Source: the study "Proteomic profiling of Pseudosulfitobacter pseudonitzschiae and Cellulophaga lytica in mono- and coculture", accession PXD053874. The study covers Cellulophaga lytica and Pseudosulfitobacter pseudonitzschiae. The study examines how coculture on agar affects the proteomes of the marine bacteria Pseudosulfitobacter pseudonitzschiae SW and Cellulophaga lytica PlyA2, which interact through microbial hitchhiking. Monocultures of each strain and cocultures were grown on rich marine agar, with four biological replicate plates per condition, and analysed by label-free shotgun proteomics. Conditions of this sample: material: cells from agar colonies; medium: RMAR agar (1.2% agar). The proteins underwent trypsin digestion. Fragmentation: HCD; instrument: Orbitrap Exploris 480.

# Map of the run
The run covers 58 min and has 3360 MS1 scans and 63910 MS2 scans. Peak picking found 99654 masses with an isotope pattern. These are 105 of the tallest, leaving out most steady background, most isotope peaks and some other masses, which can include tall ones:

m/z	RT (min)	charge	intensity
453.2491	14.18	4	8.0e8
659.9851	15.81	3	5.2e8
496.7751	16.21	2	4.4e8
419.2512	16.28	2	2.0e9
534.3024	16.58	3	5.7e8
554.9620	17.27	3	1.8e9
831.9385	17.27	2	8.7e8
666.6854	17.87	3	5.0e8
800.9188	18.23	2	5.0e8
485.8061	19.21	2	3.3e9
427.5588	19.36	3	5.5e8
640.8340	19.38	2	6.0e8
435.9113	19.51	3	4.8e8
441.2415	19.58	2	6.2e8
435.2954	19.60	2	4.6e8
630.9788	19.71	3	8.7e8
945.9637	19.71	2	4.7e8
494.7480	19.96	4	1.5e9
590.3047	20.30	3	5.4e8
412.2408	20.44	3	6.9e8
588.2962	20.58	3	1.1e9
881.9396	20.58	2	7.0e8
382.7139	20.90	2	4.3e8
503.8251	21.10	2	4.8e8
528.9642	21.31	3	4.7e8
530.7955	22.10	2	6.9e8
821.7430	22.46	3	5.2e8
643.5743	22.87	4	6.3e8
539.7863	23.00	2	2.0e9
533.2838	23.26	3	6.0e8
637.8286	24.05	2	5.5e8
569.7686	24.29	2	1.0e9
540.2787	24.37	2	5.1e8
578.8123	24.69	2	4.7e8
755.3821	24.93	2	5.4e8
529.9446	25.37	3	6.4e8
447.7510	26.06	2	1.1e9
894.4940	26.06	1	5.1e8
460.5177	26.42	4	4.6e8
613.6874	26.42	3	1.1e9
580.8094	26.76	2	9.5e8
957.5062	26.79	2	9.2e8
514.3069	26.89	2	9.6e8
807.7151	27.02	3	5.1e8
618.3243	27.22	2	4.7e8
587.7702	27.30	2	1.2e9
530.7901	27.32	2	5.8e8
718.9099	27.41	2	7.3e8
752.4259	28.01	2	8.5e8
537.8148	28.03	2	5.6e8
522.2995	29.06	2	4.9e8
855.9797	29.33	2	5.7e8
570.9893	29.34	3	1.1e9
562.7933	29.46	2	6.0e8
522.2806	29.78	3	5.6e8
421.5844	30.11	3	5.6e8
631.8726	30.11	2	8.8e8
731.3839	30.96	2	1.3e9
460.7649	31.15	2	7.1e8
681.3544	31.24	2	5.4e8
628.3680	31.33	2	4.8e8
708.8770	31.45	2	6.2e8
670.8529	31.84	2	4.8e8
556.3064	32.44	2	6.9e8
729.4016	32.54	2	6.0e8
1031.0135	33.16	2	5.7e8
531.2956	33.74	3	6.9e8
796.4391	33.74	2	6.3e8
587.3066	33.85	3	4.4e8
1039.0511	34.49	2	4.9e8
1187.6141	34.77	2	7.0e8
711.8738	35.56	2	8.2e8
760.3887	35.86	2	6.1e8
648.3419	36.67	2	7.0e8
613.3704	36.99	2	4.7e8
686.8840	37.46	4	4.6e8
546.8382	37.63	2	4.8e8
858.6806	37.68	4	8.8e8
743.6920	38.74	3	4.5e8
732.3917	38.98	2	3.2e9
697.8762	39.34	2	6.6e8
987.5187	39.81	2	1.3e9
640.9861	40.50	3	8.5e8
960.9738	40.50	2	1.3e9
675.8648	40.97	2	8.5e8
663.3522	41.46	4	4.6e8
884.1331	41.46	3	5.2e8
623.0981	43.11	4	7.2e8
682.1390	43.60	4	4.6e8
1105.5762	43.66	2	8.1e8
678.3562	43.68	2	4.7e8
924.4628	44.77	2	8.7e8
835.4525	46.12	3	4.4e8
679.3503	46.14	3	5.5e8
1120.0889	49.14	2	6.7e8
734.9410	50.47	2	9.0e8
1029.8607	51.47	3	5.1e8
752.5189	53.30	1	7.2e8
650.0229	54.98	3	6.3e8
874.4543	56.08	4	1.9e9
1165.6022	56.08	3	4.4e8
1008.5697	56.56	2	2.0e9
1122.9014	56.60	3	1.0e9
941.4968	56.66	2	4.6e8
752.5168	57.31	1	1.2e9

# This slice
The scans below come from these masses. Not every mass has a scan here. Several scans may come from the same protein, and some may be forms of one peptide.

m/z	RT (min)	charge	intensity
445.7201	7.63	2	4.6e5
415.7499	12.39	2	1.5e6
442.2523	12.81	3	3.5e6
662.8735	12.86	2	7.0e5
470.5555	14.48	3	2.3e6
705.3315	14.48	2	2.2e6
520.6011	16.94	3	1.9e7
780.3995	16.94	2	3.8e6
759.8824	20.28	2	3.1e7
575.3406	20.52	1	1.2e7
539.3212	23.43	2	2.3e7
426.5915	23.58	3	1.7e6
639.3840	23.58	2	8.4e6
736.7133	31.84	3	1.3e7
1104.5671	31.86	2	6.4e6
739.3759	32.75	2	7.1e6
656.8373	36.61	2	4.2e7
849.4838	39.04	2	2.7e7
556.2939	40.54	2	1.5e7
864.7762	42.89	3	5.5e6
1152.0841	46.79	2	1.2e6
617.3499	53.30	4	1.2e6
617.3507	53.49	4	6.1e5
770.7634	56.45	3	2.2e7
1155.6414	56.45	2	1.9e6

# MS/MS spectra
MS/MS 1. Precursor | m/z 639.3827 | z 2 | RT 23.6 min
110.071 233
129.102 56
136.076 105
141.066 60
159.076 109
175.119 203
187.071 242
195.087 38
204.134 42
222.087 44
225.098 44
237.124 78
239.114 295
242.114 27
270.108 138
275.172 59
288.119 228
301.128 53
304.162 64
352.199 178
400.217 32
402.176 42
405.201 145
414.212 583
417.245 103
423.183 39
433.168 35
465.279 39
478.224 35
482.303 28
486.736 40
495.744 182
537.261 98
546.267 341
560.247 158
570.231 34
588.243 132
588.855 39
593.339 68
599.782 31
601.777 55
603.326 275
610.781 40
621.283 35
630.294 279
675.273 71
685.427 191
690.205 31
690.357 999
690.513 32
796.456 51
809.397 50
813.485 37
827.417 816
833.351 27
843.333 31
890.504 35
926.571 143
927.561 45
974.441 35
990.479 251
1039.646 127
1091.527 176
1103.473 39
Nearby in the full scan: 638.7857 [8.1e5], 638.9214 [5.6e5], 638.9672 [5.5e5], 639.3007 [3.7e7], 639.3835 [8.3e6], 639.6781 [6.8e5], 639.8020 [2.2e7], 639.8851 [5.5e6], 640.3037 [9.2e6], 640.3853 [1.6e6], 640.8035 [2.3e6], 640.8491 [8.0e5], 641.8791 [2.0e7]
Suggested sequence: THILQPSLIAGK
Confidence in the match: 99%
Competing matches: none
Protein: Semialdehyde dehydrogenase NAD-binding protein (Celly_1155, F0RFN5)
Fragment assignments:
mz,ion
204.134,y2
275.172,y3
685.427,y7
813.485,y8
926.571,y9
1039.646,y10
588.855,y11++
239.114,b2
352.199,b3
465.279,b4
593.339,b5
890.504,b8
129.102,y1-H2O
796.456,y8-NH3
110.071,immonium H
Probably mixed in: GETYHSWLER, 2+, precursor 639.30. Ions: y1 175.119, b2 187.071, b3 288.119, y2 304.162, y3 417.245, b5 588.243, y4 603.326, b6 675.273, y5 690.357, y6 827.417, b8 974.441, y7 990.479, y8 1091.527, b9 1103.473

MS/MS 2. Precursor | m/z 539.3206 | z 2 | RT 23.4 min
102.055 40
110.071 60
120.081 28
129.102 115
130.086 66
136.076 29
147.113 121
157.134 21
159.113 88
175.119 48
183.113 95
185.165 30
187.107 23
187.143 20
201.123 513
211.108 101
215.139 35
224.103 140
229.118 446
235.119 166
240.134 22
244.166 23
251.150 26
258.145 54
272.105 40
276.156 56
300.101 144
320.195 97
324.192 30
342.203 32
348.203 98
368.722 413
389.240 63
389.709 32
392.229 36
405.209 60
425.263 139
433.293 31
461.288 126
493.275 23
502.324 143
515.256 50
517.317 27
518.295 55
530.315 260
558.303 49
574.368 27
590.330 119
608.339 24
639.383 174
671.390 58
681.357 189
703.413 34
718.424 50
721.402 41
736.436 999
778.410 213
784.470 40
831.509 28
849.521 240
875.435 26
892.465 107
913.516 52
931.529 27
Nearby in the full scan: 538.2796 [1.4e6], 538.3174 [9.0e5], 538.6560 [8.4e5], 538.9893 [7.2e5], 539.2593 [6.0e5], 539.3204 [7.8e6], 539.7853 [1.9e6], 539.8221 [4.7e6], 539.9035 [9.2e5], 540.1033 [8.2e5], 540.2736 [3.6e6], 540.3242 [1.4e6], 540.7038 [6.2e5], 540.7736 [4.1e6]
Suggested sequence: EVLPHLIEK
Confidence in the match: 99%
Competing matches: none
Protein: 3-oxoacyl-(Acyl-carrier-protein) reductase (Celly_1438, F0RID4)
Fragment assignments:
mz,ion
147.113,y1
276.156,y2
389.240,y3
502.324,y4
639.383,y5
320.195,y5++
736.436,y6
368.722,y6++
849.521,y7
425.263,y7++
229.118,b2
342.203,b3
931.529,b8
129.102,y1-H2O
130.086,y1-NH3
258.145,y2-H2O
718.424,y6-H2O
831.509,y7-H2O
211.108,b2-H2O
324.192,b3-H2O
558.303,b5-H2O
671.390,b6-H2O
784.470,b7-H2O
913.516,b8-H2O
102.055,a1
201.123,a2
530.315,prec-H2O++
235.119,int. PH
251.150,int. HL
348.203,int. LPH
461.288,int. LPHL
493.275,int. HLIE
590.330,int. PHLIE
110.071,immonium H

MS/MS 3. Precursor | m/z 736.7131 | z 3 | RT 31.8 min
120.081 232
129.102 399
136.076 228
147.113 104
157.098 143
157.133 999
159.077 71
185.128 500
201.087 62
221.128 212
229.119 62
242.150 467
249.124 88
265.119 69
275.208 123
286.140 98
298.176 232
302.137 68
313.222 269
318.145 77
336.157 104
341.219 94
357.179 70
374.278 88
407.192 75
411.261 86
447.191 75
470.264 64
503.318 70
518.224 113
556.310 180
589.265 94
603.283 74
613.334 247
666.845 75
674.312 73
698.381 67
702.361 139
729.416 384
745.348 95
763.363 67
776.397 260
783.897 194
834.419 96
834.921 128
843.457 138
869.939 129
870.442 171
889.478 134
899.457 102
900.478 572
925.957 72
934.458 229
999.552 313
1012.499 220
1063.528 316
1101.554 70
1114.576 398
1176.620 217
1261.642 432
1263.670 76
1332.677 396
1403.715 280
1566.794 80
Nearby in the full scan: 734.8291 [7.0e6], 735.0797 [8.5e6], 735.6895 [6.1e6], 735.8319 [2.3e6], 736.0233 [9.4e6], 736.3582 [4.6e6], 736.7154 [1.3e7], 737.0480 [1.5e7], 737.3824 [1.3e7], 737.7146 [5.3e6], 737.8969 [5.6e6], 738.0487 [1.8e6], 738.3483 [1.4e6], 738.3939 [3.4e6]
Suggested sequence: ALGVEATYAAFDVGNPEEVKK
Confidence in the match: 99%
Competing matches: none
Protein: 3-oxoacyl-(Acyl-carrier-protein) reductase (Celly_1438, F0RID4)
Fragment assignments:
mz,ion
147.113,y1
275.208,y2
374.278,y3
503.318,y4
729.416,y6
843.457,y7
900.478,y8
999.552,y9
1114.576,y10
1261.642,y11
1332.677,y12
666.845,y12++
1403.715,y13
702.361,y13++
1566.794,y14
783.897,y14++
834.419,y15++
869.939,y16++
934.458,y17++
1012.499,y19++
185.128,b2
242.150,b3
341.219,b4
470.264,b5
129.102,y1-H2O
925.957,y17-NH3++
157.133,a2
313.222,a4
157.098,int. GV
201.087,int. EA
229.119,int. VE
265.119,int. TY
286.140,int. GVE
302.137,int. EAT
318.145,int. ATY-H2O
336.157,int. ATY
357.179,int. GVEA
407.192,int. ATYA
120.081,immonium F
136.076,immonium Y
834.921,y15++ M+1
870.442,y16++ M+1

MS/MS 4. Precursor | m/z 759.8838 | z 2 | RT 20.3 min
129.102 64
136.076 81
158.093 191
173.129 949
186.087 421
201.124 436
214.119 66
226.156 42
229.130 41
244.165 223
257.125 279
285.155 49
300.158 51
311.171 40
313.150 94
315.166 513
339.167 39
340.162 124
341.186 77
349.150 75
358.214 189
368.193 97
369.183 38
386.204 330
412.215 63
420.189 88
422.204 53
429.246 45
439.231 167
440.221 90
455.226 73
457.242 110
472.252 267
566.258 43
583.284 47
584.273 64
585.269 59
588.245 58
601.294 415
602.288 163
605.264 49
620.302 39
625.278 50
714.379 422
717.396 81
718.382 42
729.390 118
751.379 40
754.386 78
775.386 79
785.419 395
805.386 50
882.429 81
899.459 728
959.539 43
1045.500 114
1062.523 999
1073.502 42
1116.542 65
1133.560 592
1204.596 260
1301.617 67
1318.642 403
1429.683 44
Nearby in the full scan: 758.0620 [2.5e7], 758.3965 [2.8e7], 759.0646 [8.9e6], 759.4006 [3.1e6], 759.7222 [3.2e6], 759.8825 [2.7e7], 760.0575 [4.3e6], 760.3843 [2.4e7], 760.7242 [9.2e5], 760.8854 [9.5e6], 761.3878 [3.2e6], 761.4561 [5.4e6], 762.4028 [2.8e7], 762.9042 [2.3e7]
Suggested sequence: TVNAAYNAIENNPK
Confidence in the match: 99%
Competing matches: none
Protein: Phosphatidylglycerol--prolipoprotein diacylglyceryl transferase (lgt, F0RGC8)
Fragment assignments:
mz,ion
244.165,y2
472.252,y4
601.294,y5
714.379,y6
785.419,y7
899.459,y8
1062.523,y9
1133.560,y10
1204.596,y11
1318.642,y12
201.124,b2
315.166,b3
386.204,b4
457.242,b5
620.302,b6
805.386,b8
129.102,y1-H2O
226.156,y2-H2O
341.186,y3-NH3
455.226,y4-NH3
583.284,y5-H2O
584.273,y5-NH3
882.429,y8-NH3
1045.500,y9-NH3
1116.542,y10-NH3
1301.617,y12-NH3
368.193,b4-H2O
439.231,b5-H2O
602.288,b6-H2O
173.129,a2
429.246,a5
158.093,int. NA-CO
186.087,int. NA
214.119,int. VN
257.125,int. NAA
285.155,int. VNA
349.150,int. AYN
420.189,int. NAAY
136.076,immonium Y

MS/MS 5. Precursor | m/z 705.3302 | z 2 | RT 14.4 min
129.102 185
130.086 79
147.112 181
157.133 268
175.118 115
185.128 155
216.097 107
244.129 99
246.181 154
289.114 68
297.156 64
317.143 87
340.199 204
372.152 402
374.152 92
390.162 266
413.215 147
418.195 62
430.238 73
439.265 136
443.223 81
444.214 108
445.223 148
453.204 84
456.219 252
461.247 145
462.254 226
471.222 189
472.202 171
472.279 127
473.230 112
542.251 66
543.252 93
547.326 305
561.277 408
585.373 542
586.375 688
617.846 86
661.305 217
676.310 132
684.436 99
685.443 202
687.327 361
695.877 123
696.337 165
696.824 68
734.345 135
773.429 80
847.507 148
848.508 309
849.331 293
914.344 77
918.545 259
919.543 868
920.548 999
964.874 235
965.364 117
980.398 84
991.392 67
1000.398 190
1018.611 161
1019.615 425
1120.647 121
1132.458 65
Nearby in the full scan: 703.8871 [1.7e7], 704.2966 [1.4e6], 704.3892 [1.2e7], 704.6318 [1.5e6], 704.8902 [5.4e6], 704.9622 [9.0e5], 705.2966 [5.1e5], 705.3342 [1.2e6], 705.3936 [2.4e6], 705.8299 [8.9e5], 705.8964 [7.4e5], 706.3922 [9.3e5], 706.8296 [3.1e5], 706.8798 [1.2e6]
Suggested sequence: FIRDSDDMPASR
Confidence in the match: 90%
Competing matches: none
Protein: Phosphatidylglycerol--prolipoprotein diacylglyceryl transferase (lgt, F0RGC8)
Fragment assignments:
mz,ion
175.118,y1
430.238,y4
561.277,y5
676.310,y6
734.345,b6
980.398,b8
413.215,y4-NH3
1132.458,y10-NH3
696.824,prec-NH3++
Probably mixed in: SSNTVAYVPNKVK, 2+, precursor 703.89. Ions: y1 147.112, y2 246.181, b3 289.114, b4 390.162, y5 585.373, y6 684.436

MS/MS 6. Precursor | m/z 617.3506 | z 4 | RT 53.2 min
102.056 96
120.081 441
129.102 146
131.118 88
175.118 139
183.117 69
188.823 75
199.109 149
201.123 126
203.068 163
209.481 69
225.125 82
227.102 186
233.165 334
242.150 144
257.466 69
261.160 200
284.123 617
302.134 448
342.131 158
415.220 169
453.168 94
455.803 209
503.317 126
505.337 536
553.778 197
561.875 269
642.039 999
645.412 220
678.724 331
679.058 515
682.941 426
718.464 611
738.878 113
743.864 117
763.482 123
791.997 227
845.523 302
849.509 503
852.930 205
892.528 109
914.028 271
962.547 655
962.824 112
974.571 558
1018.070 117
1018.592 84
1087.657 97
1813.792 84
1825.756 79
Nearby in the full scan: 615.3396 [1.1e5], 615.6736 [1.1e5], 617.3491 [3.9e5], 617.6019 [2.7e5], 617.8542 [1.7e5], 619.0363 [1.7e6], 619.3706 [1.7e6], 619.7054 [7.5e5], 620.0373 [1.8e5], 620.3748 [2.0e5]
Suggested sequence: DSVLQPEDFAELIVAGLKLPRR
Confidence in the match: 99%
Competing matches: none
Protein: 3-oxoacyl-(Acyl-carrier-protein) reductase (Celly_1438, F0RID4)
Fragment assignments:
mz,ion
175.118,y1
455.803,y8++
505.337,y9++
561.875,y10++
682.941,y12++
718.464,y13++
791.997,y14++
849.509,y15++
914.028,y16++
962.547,y17++
642.039,y17+++
203.068,b2
302.134,b3
415.220,b4
1018.070,y18-NH3++
284.123,b3-H2O
199.109,int. PE-CO
227.102,int. PE
242.150,int. LQ
342.131,int. PED
102.056,immonium E
120.081,immonium F

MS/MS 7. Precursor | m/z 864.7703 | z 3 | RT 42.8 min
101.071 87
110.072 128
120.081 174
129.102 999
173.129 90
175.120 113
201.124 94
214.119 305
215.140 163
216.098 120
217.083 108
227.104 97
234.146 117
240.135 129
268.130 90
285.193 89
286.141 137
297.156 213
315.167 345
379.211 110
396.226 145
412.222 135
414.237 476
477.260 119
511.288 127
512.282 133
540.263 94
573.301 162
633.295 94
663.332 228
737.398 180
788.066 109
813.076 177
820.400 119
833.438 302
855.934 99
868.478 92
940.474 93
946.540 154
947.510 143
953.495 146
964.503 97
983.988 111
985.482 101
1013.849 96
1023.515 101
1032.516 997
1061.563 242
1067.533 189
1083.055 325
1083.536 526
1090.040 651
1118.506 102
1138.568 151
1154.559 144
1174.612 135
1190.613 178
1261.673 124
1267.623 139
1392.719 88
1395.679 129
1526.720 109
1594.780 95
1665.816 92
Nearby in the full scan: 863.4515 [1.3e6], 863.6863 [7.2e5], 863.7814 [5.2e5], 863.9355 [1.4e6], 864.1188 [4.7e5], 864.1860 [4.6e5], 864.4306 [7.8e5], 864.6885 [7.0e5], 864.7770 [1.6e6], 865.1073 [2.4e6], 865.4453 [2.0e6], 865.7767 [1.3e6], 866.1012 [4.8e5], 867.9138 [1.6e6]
Suggested sequence: VNTLTPSTIASDMSIDLGIADKDSK
Confidence in the match: 90%
Competing matches: none
Protein: 3-oxoacyl-(Acyl-carrier-protein) reductase (Celly_1438, F0RID4)
Fragment assignments:
mz,ion
234.146,y2
477.260,y4
663.332,y6
833.438,y8
1061.563,y10
1261.673,y12
1392.719,y13
1594.780,y15
1665.816,y16
940.474,y18++
983.988,y19++
1032.516,y20++
1083.055,y21++
214.119,b2
315.167,b3
129.102,y1-H2O
1023.515,y20-H2O++
297.156,b3-H2O
511.288,b5-H2O
268.130,int. TPS-H2O
286.141,int. TPS

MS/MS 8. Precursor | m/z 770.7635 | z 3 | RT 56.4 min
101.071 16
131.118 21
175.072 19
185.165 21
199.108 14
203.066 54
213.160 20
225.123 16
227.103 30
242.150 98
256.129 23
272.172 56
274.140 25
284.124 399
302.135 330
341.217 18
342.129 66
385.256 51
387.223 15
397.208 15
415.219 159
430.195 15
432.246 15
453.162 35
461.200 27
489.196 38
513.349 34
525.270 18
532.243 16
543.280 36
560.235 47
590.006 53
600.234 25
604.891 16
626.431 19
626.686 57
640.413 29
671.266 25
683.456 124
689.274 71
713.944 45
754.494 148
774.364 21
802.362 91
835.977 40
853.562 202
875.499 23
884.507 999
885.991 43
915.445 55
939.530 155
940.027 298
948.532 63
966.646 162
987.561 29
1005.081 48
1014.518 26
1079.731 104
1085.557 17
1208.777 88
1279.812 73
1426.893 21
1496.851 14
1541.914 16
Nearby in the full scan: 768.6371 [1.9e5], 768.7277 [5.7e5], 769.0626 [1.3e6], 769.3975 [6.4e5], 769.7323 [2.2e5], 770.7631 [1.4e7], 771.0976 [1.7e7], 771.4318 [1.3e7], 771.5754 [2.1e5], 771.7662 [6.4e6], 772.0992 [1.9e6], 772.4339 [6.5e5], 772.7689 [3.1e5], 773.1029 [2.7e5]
Against scan 6, the neutral mass is about 156.10 Da lighter. Shared peaks include that scan's b2, b3 and b4. Shifted by that mass, divided by the ion's charge: that scan's y12++ to 604.891 (y11++ here), y13++ to 640.413 (y12++ here), y14++ to 713.944 (y13++ here), y16++ to 835.977 (y15++ here), y17++ to 884.507 (y16++ here).
Suggested sequence: DSVLQPEDFAELIVAGLKLPR
Confidence in the match: 99%
Competing matches: none
Protein: 3-oxoacyl-(Acyl-carrier-protein) reductase (Celly_1438, F0RID4)
Fragment assignments:
mz,ion
272.172,y2
385.256,y3
513.349,y4
626.431,y5
683.456,y6
754.494,y7
853.562,y8
966.646,y9
1079.731,y10
1208.777,y11
604.891,y11++
1279.812,y12
640.413,y12++
713.944,y13++
1541.914,y14
835.977,y15++
884.507,y16++
948.532,y17++
1005.081,y18++
203.066,b2
302.135,b3
415.219,b4
543.280,b5
875.499,y16-H2O++
939.530,y17-H2O++
940.027,y17-NH3++
284.124,b3-H2O
397.208,b4-H2O
525.270,b5-H2O
175.072,a2
274.140,a3
387.223,a4
185.165,int. VL-CO
199.108,int. PE-CO
213.160,int. VL
227.103,int. PE
242.150,int. LQ
341.217,int. VLQ
342.129,int. PED
489.196,int. PEDF
560.235,int. PEDFA
689.274,int. PEDFAE
101.071,immonium Q

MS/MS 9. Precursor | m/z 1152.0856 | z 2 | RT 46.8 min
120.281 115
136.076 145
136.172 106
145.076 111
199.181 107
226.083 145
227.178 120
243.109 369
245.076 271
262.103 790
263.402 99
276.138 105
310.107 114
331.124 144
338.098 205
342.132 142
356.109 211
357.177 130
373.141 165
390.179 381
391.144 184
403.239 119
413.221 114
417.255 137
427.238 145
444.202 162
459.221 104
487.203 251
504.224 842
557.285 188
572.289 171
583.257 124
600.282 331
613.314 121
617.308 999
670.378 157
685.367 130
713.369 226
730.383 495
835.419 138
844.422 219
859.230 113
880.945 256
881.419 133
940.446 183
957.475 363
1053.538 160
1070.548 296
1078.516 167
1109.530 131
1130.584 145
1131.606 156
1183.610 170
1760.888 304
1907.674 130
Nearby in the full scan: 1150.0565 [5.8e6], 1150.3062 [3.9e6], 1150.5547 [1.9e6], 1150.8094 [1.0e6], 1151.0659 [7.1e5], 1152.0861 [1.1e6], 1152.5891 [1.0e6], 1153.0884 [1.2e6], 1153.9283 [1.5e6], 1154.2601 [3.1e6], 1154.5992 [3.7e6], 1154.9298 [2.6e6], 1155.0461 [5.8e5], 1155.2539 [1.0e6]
Suggested sequence: NQFNIIANNTLDTNLILENE
Confidence in the match: 90%
Competing matches: none
Protein: Lipoprotein (Celly_1573, F0R9R5)
Fragment assignments:
mz,ion
262.103,y2
391.144,y3
243.109,b2
390.179,b3
504.224,b4
617.308,b5
730.383,b6
245.076,y2-NH3
373.141,y3-H2O
487.203,y4-NH3
226.083,b2-NH3
600.282,b5-NH3
713.369,b6-NH3
199.181,int. II-CO
227.178,int. II
331.124,int. DTN
357.177,int. LEN

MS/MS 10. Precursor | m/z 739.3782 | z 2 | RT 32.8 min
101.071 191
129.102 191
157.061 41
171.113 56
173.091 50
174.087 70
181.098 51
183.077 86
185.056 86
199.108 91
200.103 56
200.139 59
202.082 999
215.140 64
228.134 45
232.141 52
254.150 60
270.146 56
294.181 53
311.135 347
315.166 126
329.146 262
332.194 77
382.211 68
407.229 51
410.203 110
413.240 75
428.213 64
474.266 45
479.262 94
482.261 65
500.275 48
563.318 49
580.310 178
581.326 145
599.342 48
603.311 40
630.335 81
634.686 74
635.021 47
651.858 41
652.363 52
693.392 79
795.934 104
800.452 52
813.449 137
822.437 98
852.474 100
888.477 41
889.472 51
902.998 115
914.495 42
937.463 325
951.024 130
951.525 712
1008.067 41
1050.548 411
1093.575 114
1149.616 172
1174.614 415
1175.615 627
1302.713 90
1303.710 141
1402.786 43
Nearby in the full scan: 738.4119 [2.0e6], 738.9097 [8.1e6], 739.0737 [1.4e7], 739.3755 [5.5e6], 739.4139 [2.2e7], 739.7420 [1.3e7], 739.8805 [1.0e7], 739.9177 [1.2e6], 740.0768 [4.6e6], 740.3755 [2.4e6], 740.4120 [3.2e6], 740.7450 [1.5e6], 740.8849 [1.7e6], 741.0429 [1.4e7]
Suggested sequence: EAQVLDEITFNAK
Confidence in the match: 90%
Competing matches: none
Protein: Lipoprotein (Celly_1573, F0R9R5)
Fragment assignments:
mz,ion
332.194,y3
479.262,y4
580.310,y5
693.392,y6
822.437,y7
937.463,y8
1050.548,y9
1149.616,y10
329.146,b3
428.213,b4
129.102,y1-H2O
200.139,y2-H2O
315.166,y3-NH3
630.335,y11-H2O++
183.077,b2-H2O
311.135,b3-H2O
410.203,b4-H2O
173.091,a2
101.071,immonium Q
Probably mixed in: SNIPTITSVKPYTPLELEGR, 3+, precursor 739.07. Ions: b2 202.082, y2 232.141, y4 474.266, y5 603.311, y7 813.449, y8 914.495, y10 1174.614, y11 1302.713

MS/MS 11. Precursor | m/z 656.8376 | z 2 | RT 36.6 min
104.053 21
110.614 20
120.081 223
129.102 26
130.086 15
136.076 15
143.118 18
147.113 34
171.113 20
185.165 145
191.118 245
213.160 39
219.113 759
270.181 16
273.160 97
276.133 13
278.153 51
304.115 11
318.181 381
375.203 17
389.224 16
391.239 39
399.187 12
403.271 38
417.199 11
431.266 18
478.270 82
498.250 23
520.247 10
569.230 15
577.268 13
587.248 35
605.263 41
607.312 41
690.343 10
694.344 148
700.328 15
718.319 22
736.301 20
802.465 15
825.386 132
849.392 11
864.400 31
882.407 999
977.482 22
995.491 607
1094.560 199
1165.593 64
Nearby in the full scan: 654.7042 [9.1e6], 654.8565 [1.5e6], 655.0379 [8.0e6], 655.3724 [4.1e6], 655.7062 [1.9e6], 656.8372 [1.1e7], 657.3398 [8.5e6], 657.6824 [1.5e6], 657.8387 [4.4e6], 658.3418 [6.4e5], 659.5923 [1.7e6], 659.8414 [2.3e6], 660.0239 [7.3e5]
Suggested sequence: FAVIGMSESLMK
Confidence in the match: 99%
Competing matches: none
Protein: 3-oxoacyl-(Acyl-carrier-protein) reductase (Celly_1438, F0RID4)
Fragment assignments:
mz,ion
147.113,y1
278.153,y2
391.239,y3
478.270,y4
607.312,y5
694.344,y6
825.386,y7
882.407,y8
995.491,y9
498.250,y9++
1094.560,y10
1165.593,y11
219.113,b2
318.181,b3
431.266,b4
129.102,y1-H2O
130.086,y1-NH3
864.400,y8-H2O
977.482,y9-H2O
191.118,a2
403.271,a4
143.118,int. AV-CO
171.113,int. AV
185.165,int. VI-CO
213.160,int. VI
270.181,int. VIG
304.115,int. SES
417.199,int. SESL
104.053,immonium M
120.081,immonium F

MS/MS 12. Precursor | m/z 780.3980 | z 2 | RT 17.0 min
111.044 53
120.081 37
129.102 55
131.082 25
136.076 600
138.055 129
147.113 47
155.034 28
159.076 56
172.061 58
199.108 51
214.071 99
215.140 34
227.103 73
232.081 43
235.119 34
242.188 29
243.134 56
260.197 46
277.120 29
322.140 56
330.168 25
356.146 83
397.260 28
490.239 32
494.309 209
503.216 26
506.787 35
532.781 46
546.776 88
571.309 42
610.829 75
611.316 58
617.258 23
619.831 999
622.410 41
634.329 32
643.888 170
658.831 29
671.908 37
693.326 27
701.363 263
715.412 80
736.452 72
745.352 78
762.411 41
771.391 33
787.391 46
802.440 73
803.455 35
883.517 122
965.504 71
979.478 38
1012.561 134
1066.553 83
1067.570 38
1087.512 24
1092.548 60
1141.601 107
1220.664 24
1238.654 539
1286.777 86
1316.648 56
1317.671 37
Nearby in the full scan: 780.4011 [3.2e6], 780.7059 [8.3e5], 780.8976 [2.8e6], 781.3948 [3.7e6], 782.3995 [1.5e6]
Suggested sequence: SAYPEEFNKPHIK
Confidence in the match: 99%
Competing matches: none
Protein: Lipoprotein (Celly_1573, F0R9R5)
Fragment assignments:
mz,ion
147.113,y1
260.197,y2
397.260,y3
494.309,y4
622.410,y5
736.452,y6
883.517,y7
1012.561,y8
506.787,y8++
1141.601,y9
571.309,y9++
1238.654,y10
619.831,y10++
701.363,y11++
159.076,b2
322.140,b3
129.102,y1-H2O
242.188,y2-H2O
610.829,y10-H2O++
611.316,y10-NH3++
131.082,a2
771.391,prec-H2O++
199.108,int. PE-CO
227.103,int. PE
235.119,int. PH
277.120,int. EF
356.146,int. PEE
503.216,int. PEEF
617.258,int. PEEFN
745.352,int. PEEFNK
120.081,immonium F
136.076,immonium Y

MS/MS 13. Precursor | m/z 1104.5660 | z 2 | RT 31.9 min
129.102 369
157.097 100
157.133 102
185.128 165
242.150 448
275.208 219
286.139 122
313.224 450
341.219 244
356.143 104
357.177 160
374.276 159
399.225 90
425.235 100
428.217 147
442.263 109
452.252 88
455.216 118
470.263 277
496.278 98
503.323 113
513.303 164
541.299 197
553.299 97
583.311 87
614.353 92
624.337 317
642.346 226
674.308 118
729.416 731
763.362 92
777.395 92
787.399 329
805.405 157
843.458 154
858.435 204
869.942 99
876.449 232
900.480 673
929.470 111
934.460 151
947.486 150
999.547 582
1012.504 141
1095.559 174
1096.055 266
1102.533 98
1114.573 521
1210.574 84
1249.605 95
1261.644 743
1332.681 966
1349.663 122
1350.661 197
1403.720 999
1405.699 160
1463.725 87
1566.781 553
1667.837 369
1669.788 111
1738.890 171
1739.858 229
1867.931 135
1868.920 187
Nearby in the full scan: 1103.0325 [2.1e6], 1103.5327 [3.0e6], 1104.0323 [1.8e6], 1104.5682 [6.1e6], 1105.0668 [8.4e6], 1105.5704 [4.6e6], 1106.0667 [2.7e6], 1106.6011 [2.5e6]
The same neutral mass as scan 3, in a different charge state and at about the same time. The peaks in common include that scan's y10, y11, y12, y13, y14, y16++, y17++ and y19++.
Suggested sequence: ALGVEATYAAFDVGNPEEVKK
Confidence in the match: 99%
Competing matches: none
Protein: 3-oxoacyl-(Acyl-carrier-protein) reductase (Celly_1438, F0RID4)
Fragment assignments:
mz,ion
275.208,y2
374.276,y3
503.323,y4
729.416,y6
843.458,y7
900.480,y8
999.547,y9
1114.573,y10
1261.644,y11
1332.681,y12
1403.720,y13
1566.781,y14
1667.837,y15
869.942,y16++
934.460,y17++
1012.504,y19++
185.128,b2
242.150,b3
341.219,b4
470.263,b5
541.299,b6
642.346,b7
805.405,b8
876.449,b9
947.486,b10
129.102,y1-H2O
614.353,y5-H2O
452.252,b5-H2O
624.337,b7-H2O
787.399,b8-H2O
858.435,b9-H2O
929.470,b10-H2O
157.133,a2
313.224,a4
513.303,a6
1095.559,prec-H2O++
1096.055,prec-NH3++
157.097,int. GV
286.139,int. GVE
356.143,int. PEE
357.177,int. GVEA
399.225,int. LGVE
455.216,int. PEEV
583.311,int. PEEVK

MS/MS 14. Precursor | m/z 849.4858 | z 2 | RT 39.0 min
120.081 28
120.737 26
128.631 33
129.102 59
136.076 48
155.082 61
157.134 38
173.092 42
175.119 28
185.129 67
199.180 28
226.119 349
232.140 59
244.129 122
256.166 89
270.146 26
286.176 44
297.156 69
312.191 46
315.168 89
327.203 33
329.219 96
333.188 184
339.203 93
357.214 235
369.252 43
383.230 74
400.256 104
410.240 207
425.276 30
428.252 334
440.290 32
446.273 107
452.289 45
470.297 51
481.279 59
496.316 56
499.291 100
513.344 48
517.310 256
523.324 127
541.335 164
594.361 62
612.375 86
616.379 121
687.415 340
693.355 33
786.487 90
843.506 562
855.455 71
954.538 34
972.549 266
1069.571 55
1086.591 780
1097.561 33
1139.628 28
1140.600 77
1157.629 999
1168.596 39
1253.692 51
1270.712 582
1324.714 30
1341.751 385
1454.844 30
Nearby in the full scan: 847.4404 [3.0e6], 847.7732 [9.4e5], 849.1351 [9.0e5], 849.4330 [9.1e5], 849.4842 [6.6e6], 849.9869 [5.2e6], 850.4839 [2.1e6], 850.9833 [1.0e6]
Suggested sequence: ATALALANEGVAVAITGR
Confidence in the match: 99%
Competing matches: none
Protein: 3-oxoacyl-(Acyl-carrier-protein) reductase (Celly_1438, F0RID4)
Fragment assignments:
mz,ion
175.119,y1
232.140,y2
333.188,y3
446.273,y4
517.310,y5
616.379,y6
687.415,y7
786.487,y8
843.506,y9
972.549,y10
1086.591,y11
1157.629,y12
1270.712,y13
1341.751,y14
1454.844,y15
173.092,b2
244.129,b3
357.214,b4
428.252,b5
541.335,b6
612.375,b7
855.455,b9
954.538,y10-H2O
1069.571,y11-NH3
1139.628,y12-H2O
1140.600,y12-NH3
1253.692,y13-NH3
1324.714,y14-NH3
155.082,b2-H2O
226.119,b3-H2O
339.203,b4-H2O
410.240,b5-H2O
523.324,b6-H2O
594.361,b7-H2O
329.219,a4
400.256,a5
513.344,a6
157.134,int. AL-CO
185.129,int. AL
256.166,int. ALA
286.176,int. TAL
327.203,int. GVAV
369.252,int. ALAL

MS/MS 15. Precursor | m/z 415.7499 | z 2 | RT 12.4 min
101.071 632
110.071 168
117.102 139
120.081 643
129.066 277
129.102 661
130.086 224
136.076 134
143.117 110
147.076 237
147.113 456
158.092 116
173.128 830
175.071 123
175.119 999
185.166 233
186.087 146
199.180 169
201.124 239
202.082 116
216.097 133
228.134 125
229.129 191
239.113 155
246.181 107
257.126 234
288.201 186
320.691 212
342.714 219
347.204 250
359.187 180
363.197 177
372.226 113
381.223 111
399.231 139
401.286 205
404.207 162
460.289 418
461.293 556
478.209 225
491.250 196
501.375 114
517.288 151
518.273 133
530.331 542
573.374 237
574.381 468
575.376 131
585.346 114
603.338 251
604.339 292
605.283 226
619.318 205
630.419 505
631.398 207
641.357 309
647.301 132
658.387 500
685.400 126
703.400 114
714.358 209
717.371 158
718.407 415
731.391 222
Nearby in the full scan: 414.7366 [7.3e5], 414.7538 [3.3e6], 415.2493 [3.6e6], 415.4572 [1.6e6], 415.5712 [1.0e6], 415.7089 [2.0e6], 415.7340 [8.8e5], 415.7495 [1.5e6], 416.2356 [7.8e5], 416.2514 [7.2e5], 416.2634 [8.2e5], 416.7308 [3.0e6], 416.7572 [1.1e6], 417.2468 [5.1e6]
Suggested sequence: unassigned

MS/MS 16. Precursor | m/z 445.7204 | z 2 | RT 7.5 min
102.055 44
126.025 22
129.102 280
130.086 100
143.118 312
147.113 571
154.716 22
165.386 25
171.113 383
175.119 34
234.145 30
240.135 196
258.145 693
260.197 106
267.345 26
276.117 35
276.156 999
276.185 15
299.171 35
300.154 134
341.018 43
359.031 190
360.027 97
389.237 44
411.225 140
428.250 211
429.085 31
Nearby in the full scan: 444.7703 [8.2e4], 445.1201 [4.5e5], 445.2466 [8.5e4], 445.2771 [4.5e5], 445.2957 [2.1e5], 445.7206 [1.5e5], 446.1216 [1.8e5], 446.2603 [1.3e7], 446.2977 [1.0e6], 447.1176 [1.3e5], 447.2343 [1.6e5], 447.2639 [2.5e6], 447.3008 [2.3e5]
Suggested sequence: no reliable match

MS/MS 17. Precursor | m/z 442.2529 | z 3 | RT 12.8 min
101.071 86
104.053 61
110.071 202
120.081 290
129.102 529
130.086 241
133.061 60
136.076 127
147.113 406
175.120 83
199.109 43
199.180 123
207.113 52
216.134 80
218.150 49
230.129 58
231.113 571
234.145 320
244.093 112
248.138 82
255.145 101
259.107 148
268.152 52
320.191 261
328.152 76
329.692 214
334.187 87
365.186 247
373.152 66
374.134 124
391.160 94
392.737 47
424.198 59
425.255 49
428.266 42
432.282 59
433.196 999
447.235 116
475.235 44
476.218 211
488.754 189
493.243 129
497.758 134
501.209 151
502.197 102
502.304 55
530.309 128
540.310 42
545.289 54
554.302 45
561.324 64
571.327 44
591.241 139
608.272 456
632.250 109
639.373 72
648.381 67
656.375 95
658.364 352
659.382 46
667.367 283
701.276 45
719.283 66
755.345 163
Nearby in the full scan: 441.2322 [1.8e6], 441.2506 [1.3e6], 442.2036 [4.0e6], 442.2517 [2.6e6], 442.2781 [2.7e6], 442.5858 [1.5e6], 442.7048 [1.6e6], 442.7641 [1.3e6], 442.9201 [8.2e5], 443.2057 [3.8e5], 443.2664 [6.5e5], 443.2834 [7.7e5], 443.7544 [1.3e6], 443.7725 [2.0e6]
Suggested sequence: YRPIHPETIAK
Confidence in the match: 99%
Competing matches: none
Protein: Semialdehyde dehydrogenase NAD-binding protein (Celly_1155, F0RFN5)
Fragment assignments:
mz,ion
147.113,y1
218.150,y2
432.282,y4
561.324,y5
329.692,y6++
530.309,b4
667.367,b5
334.187,b5++
447.235,b7++
497.758,b8++
554.302,b9++
129.102,y1-H2O
130.086,y1-NH3
488.754,b8-H2O++
639.373,a5
328.152,int. PET
110.071,immonium H
136.076,immonium Y
Probably mixed in: QFDQMSK, 2+, precursor 442.20. Ions: y2 234.145, y3 365.186, b3 391.160, y4 493.243, y5 608.272

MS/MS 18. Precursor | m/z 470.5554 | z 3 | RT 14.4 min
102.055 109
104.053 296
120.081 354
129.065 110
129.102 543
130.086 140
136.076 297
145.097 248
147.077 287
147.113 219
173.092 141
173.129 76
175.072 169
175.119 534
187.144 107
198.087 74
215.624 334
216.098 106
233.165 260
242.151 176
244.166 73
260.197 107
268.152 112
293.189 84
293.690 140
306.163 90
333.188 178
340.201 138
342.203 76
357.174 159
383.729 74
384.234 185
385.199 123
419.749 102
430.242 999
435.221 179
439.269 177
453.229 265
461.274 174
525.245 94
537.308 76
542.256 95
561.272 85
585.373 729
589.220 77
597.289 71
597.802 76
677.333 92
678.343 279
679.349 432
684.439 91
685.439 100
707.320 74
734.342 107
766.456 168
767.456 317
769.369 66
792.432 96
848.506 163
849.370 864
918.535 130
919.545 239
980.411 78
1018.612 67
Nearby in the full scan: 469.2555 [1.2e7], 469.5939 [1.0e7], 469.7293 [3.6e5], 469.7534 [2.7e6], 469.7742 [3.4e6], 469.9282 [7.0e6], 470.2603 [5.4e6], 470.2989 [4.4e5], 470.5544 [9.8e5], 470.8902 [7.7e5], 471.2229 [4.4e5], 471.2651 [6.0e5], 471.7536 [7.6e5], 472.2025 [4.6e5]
The same neutral mass as scan 5, in a different charge state and at about the same time. Shared peaks include that scan's b6, b8, y1, y4 and y5.
Suggested sequence: FIRDSDDMPASR
Confidence in the match: 90%
Competing matches: none
Protein: Phosphatidylglycerol--prolipoprotein diacylglyceryl transferase (lgt, F0RGC8)
Fragment assignments:
mz,ion
175.119,y1
333.188,y3
430.242,y4
215.624,y4++
561.272,y5
734.342,b6
849.370,b7
980.411,b8
233.165,a2
104.053,immonium M
120.081,immonium F

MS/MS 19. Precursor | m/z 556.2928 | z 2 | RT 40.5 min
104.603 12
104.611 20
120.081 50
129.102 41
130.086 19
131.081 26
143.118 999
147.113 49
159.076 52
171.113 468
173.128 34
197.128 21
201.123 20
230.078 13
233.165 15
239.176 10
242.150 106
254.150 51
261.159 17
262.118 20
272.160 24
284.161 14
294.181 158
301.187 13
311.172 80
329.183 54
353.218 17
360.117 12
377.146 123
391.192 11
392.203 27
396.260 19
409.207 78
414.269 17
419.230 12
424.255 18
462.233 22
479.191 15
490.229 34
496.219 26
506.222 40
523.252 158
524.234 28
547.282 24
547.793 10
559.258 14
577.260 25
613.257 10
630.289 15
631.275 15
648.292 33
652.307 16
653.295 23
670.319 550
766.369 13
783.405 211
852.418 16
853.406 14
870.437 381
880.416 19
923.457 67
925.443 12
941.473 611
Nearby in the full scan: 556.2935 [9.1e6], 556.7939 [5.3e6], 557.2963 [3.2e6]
Suggested sequence: GIASIFNDFK
Confidence in the match: 99%
Competing matches: none
Protein: 3-oxoacyl-(Acyl-carrier-protein) reductase (Celly_1438, F0RID4)
Fragment assignments:
mz,ion
147.113,y1
294.181,y2
409.207,y3
523.252,y4
670.319,y5
783.405,y6
392.203,y6++
870.437,y7
941.473,y8
171.113,b2
242.150,b3
329.183,b4
129.102,y1-H2O
130.086,y1-NH3
506.222,y4-NH3
652.307,y5-H2O
653.295,y5-NH3
852.418,y7-H2O
853.406,y7-NH3
923.457,y8-H2O
462.233,y8-H2O++
311.172,b4-H2O
424.255,b5-H2O
143.118,a2
301.187,a4
547.282,prec-H2O++
131.081,int. AS-CO
159.076,int. AS
173.128,int. SI-CO
201.123,int. SI
230.078,int. ND
233.165,int. IF-CO
254.150,int. IAS-H2O
261.159,int. IF
262.118,int. FN
272.160,int. IAS
377.146,int. FND
419.230,int. ASIF
490.229,int. IFND
120.081,immonium F

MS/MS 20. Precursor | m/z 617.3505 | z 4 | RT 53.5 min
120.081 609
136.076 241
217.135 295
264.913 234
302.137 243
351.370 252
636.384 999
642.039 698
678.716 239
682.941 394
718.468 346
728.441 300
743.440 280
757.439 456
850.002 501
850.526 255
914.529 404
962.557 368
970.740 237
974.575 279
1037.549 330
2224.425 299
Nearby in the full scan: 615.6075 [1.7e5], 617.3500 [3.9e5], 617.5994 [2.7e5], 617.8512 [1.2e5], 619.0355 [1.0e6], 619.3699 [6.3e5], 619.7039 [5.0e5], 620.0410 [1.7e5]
Same precursor as scan 6 and at about the same time. Recurring here: that scan's b3, y12++, y13++, y17++ and y17+++.
Suggested sequence: DSVLQPEDFAELIVAGLKLPRR
Confidence in the match: 60%
Competing matches: none
Protein: 3-oxoacyl-(Acyl-carrier-protein) reductase (Celly_1438, F0RID4), if the peptide is right
Fragment assignments:
mz,ion
682.941,y12++
718.468,y13++
962.557,y17++
642.039,y17+++
302.137,b3
120.081,immonium F

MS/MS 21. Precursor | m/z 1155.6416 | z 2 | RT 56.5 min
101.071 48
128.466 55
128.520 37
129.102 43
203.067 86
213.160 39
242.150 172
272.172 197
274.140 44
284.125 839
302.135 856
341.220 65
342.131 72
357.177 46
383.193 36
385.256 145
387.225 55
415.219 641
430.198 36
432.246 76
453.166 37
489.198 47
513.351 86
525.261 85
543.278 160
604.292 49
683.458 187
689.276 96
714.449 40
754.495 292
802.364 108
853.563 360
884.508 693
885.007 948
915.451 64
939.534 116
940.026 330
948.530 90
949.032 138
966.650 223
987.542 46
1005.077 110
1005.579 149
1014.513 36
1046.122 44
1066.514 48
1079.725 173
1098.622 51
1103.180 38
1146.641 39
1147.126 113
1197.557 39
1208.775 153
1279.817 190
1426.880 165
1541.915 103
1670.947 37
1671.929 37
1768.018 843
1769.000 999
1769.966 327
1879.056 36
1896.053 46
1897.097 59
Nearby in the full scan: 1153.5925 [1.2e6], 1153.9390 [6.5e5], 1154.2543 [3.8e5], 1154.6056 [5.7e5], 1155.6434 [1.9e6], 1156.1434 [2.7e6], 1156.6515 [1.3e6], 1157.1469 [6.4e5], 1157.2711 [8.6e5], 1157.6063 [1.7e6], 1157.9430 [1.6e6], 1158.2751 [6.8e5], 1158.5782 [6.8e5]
The same neutral mass as scan 8, in a different charge state and at about the same time. Shared peaks include that scan's y9, y10, y11, y12, y14, y16++, y17++ and y18++.
Suggested sequence: DSVLQPEDFAELIVAGLKLPR
Confidence in the match: 99%
Competing matches: none
Protein: 3-oxoacyl-(Acyl-carrier-protein) reductase (Celly_1438, F0RID4)
Fragment assignments:
mz,ion
272.172,y2
385.256,y3
513.351,y4
683.458,y6
754.495,y7
853.563,y8
966.650,y9
1079.725,y10
1208.775,y11
1279.817,y12
1426.880,y13
1541.915,y14
1670.947,y15
1768.018,y16
884.508,y16++
1896.053,y17
948.530,y17++
1005.077,y18++
203.067,b2
302.135,b3
415.219,b4
543.278,b5
939.534,y17-H2O++
940.026,y17-NH3++
284.125,b3-H2O
274.140,a3
387.225,a4
1146.641,prec-H2O++
1147.126,prec-NH3++
213.160,int. VL
242.150,int. LQ
341.220,int. VLQ
342.131,int. PED
489.198,int. PEDF
689.276,int. PEDFAE
101.071,immonium Q
885.007,y16++ M+1
949.032,y17++ M+1
1005.579,y18++ M+1

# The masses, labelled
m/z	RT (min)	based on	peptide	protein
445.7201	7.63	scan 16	unlabelled	-
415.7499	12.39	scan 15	unlabelled	-
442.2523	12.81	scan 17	YRPIHPETIAK	Semialdehyde dehydrogenase NAD-binding protein (F0RFN5)
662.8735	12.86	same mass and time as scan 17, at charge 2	YRPIHPETIAK	Semialdehyde dehydrogenase NAD-binding protein (F0RFN5)
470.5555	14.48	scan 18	FIRDSDDMPASR	lgt
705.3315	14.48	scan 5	FIRDSDDMPASR	lgt
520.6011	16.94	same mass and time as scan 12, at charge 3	SAYPEEFNKPHIK	Lipoprotein (F0R9R5)
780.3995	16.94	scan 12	SAYPEEFNKPHIK	Lipoprotein (F0R9R5)
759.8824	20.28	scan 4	TVNAAYNAIENNPK	lgt
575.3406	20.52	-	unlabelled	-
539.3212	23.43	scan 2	EVLPHLIEK	3-oxoacyl-(Acyl-carrier-protein) reductase (F0RID4)
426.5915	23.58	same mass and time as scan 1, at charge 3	THILQPSLIAGK	Semialdehyde dehydrogenase NAD-binding protein (F0RFN5)
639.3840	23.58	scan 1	THILQPSLIAGK	Semialdehyde dehydrogenase NAD-binding protein (F0RFN5)
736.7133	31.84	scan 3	ALGVEATYAAFDVGNPEEVKK	3-oxoacyl-(Acyl-carrier-protein) reductase (F0RID4)
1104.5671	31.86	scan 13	ALGVEATYAAFDVGNPEEVKK	3-oxoacyl-(Acyl-carrier-protein) reductase (F0RID4)
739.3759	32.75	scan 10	EAQVLDEITFNAK	Lipoprotein (F0R9R5)
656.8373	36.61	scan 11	FAVIGMSESLMK	3-oxoacyl-(Acyl-carrier-protein) reductase (F0RID4)
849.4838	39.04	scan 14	ATALALANEGVAVAITGR	3-oxoacyl-(Acyl-carrier-protein) reductase (F0RID4)
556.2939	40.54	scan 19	GIASIFNDFK	3-oxoacyl-(Acyl-carrier-protein) reductase (F0RID4)
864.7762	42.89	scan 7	VNTLTPSTIASDMSIDLGIADKDSK	3-oxoacyl-(Acyl-carrier-protein) reductase (F0RID4)
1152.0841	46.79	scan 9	NQFNIIANNTLDTNLILENE	Lipoprotein (F0R9R5)
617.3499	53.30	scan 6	DSVLQPEDFAELIVAGLKLPRR	3-oxoacyl-(Acyl-carrier-protein) reductase (F0RID4)
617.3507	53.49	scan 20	DSVLQPEDFAELIVAGLKLPRR (uncertain)	3-oxoacyl-(Acyl-carrier-protein) reductase (F0RID4), if the peptide is right
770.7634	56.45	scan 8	DSVLQPEDFAELIVAGLKLPR	3-oxoacyl-(Acyl-carrier-protein) reductase (F0RID4)
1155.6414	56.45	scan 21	DSVLQPEDFAELIVAGLKLPR	3-oxoacyl-(Acyl-carrier-protein) reductase (F0RID4)

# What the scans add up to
- Scans 1 and 17: 2 peptides of Semialdehyde dehydrogenase NAD-binding protein (Celly_1155, F0RFN5). These scans cover residues 146-157 and 186-196 of its 222 residues.
- Scans 2, 3, 6, 7, 8, 11, 13, 14, 19 and 21: 8 peptides of 3-oxoacyl-(Acyl-carrier-protein) reductase (Celly_1438, F0RID4). These scans cover residues 21-38, 52-82, 124-132, 160-171 and 180-226 of its 239 residues. Scan 20 may belong here too.
- Scans 4, 5 and 18: 2 peptides of Phosphatidylglycerol--prolipoprotein diacylglyceryl transferase (lgt, F0RGC8). These scans cover residues 184-195 and 204-217 of its 318 residues.
- Scans 9, 10 and 12: 3 peptides of Lipoprotein (Celly_1573, F0R9R5). These scans cover residues 27-39, 97-109 and 148-167 of its 167 residues.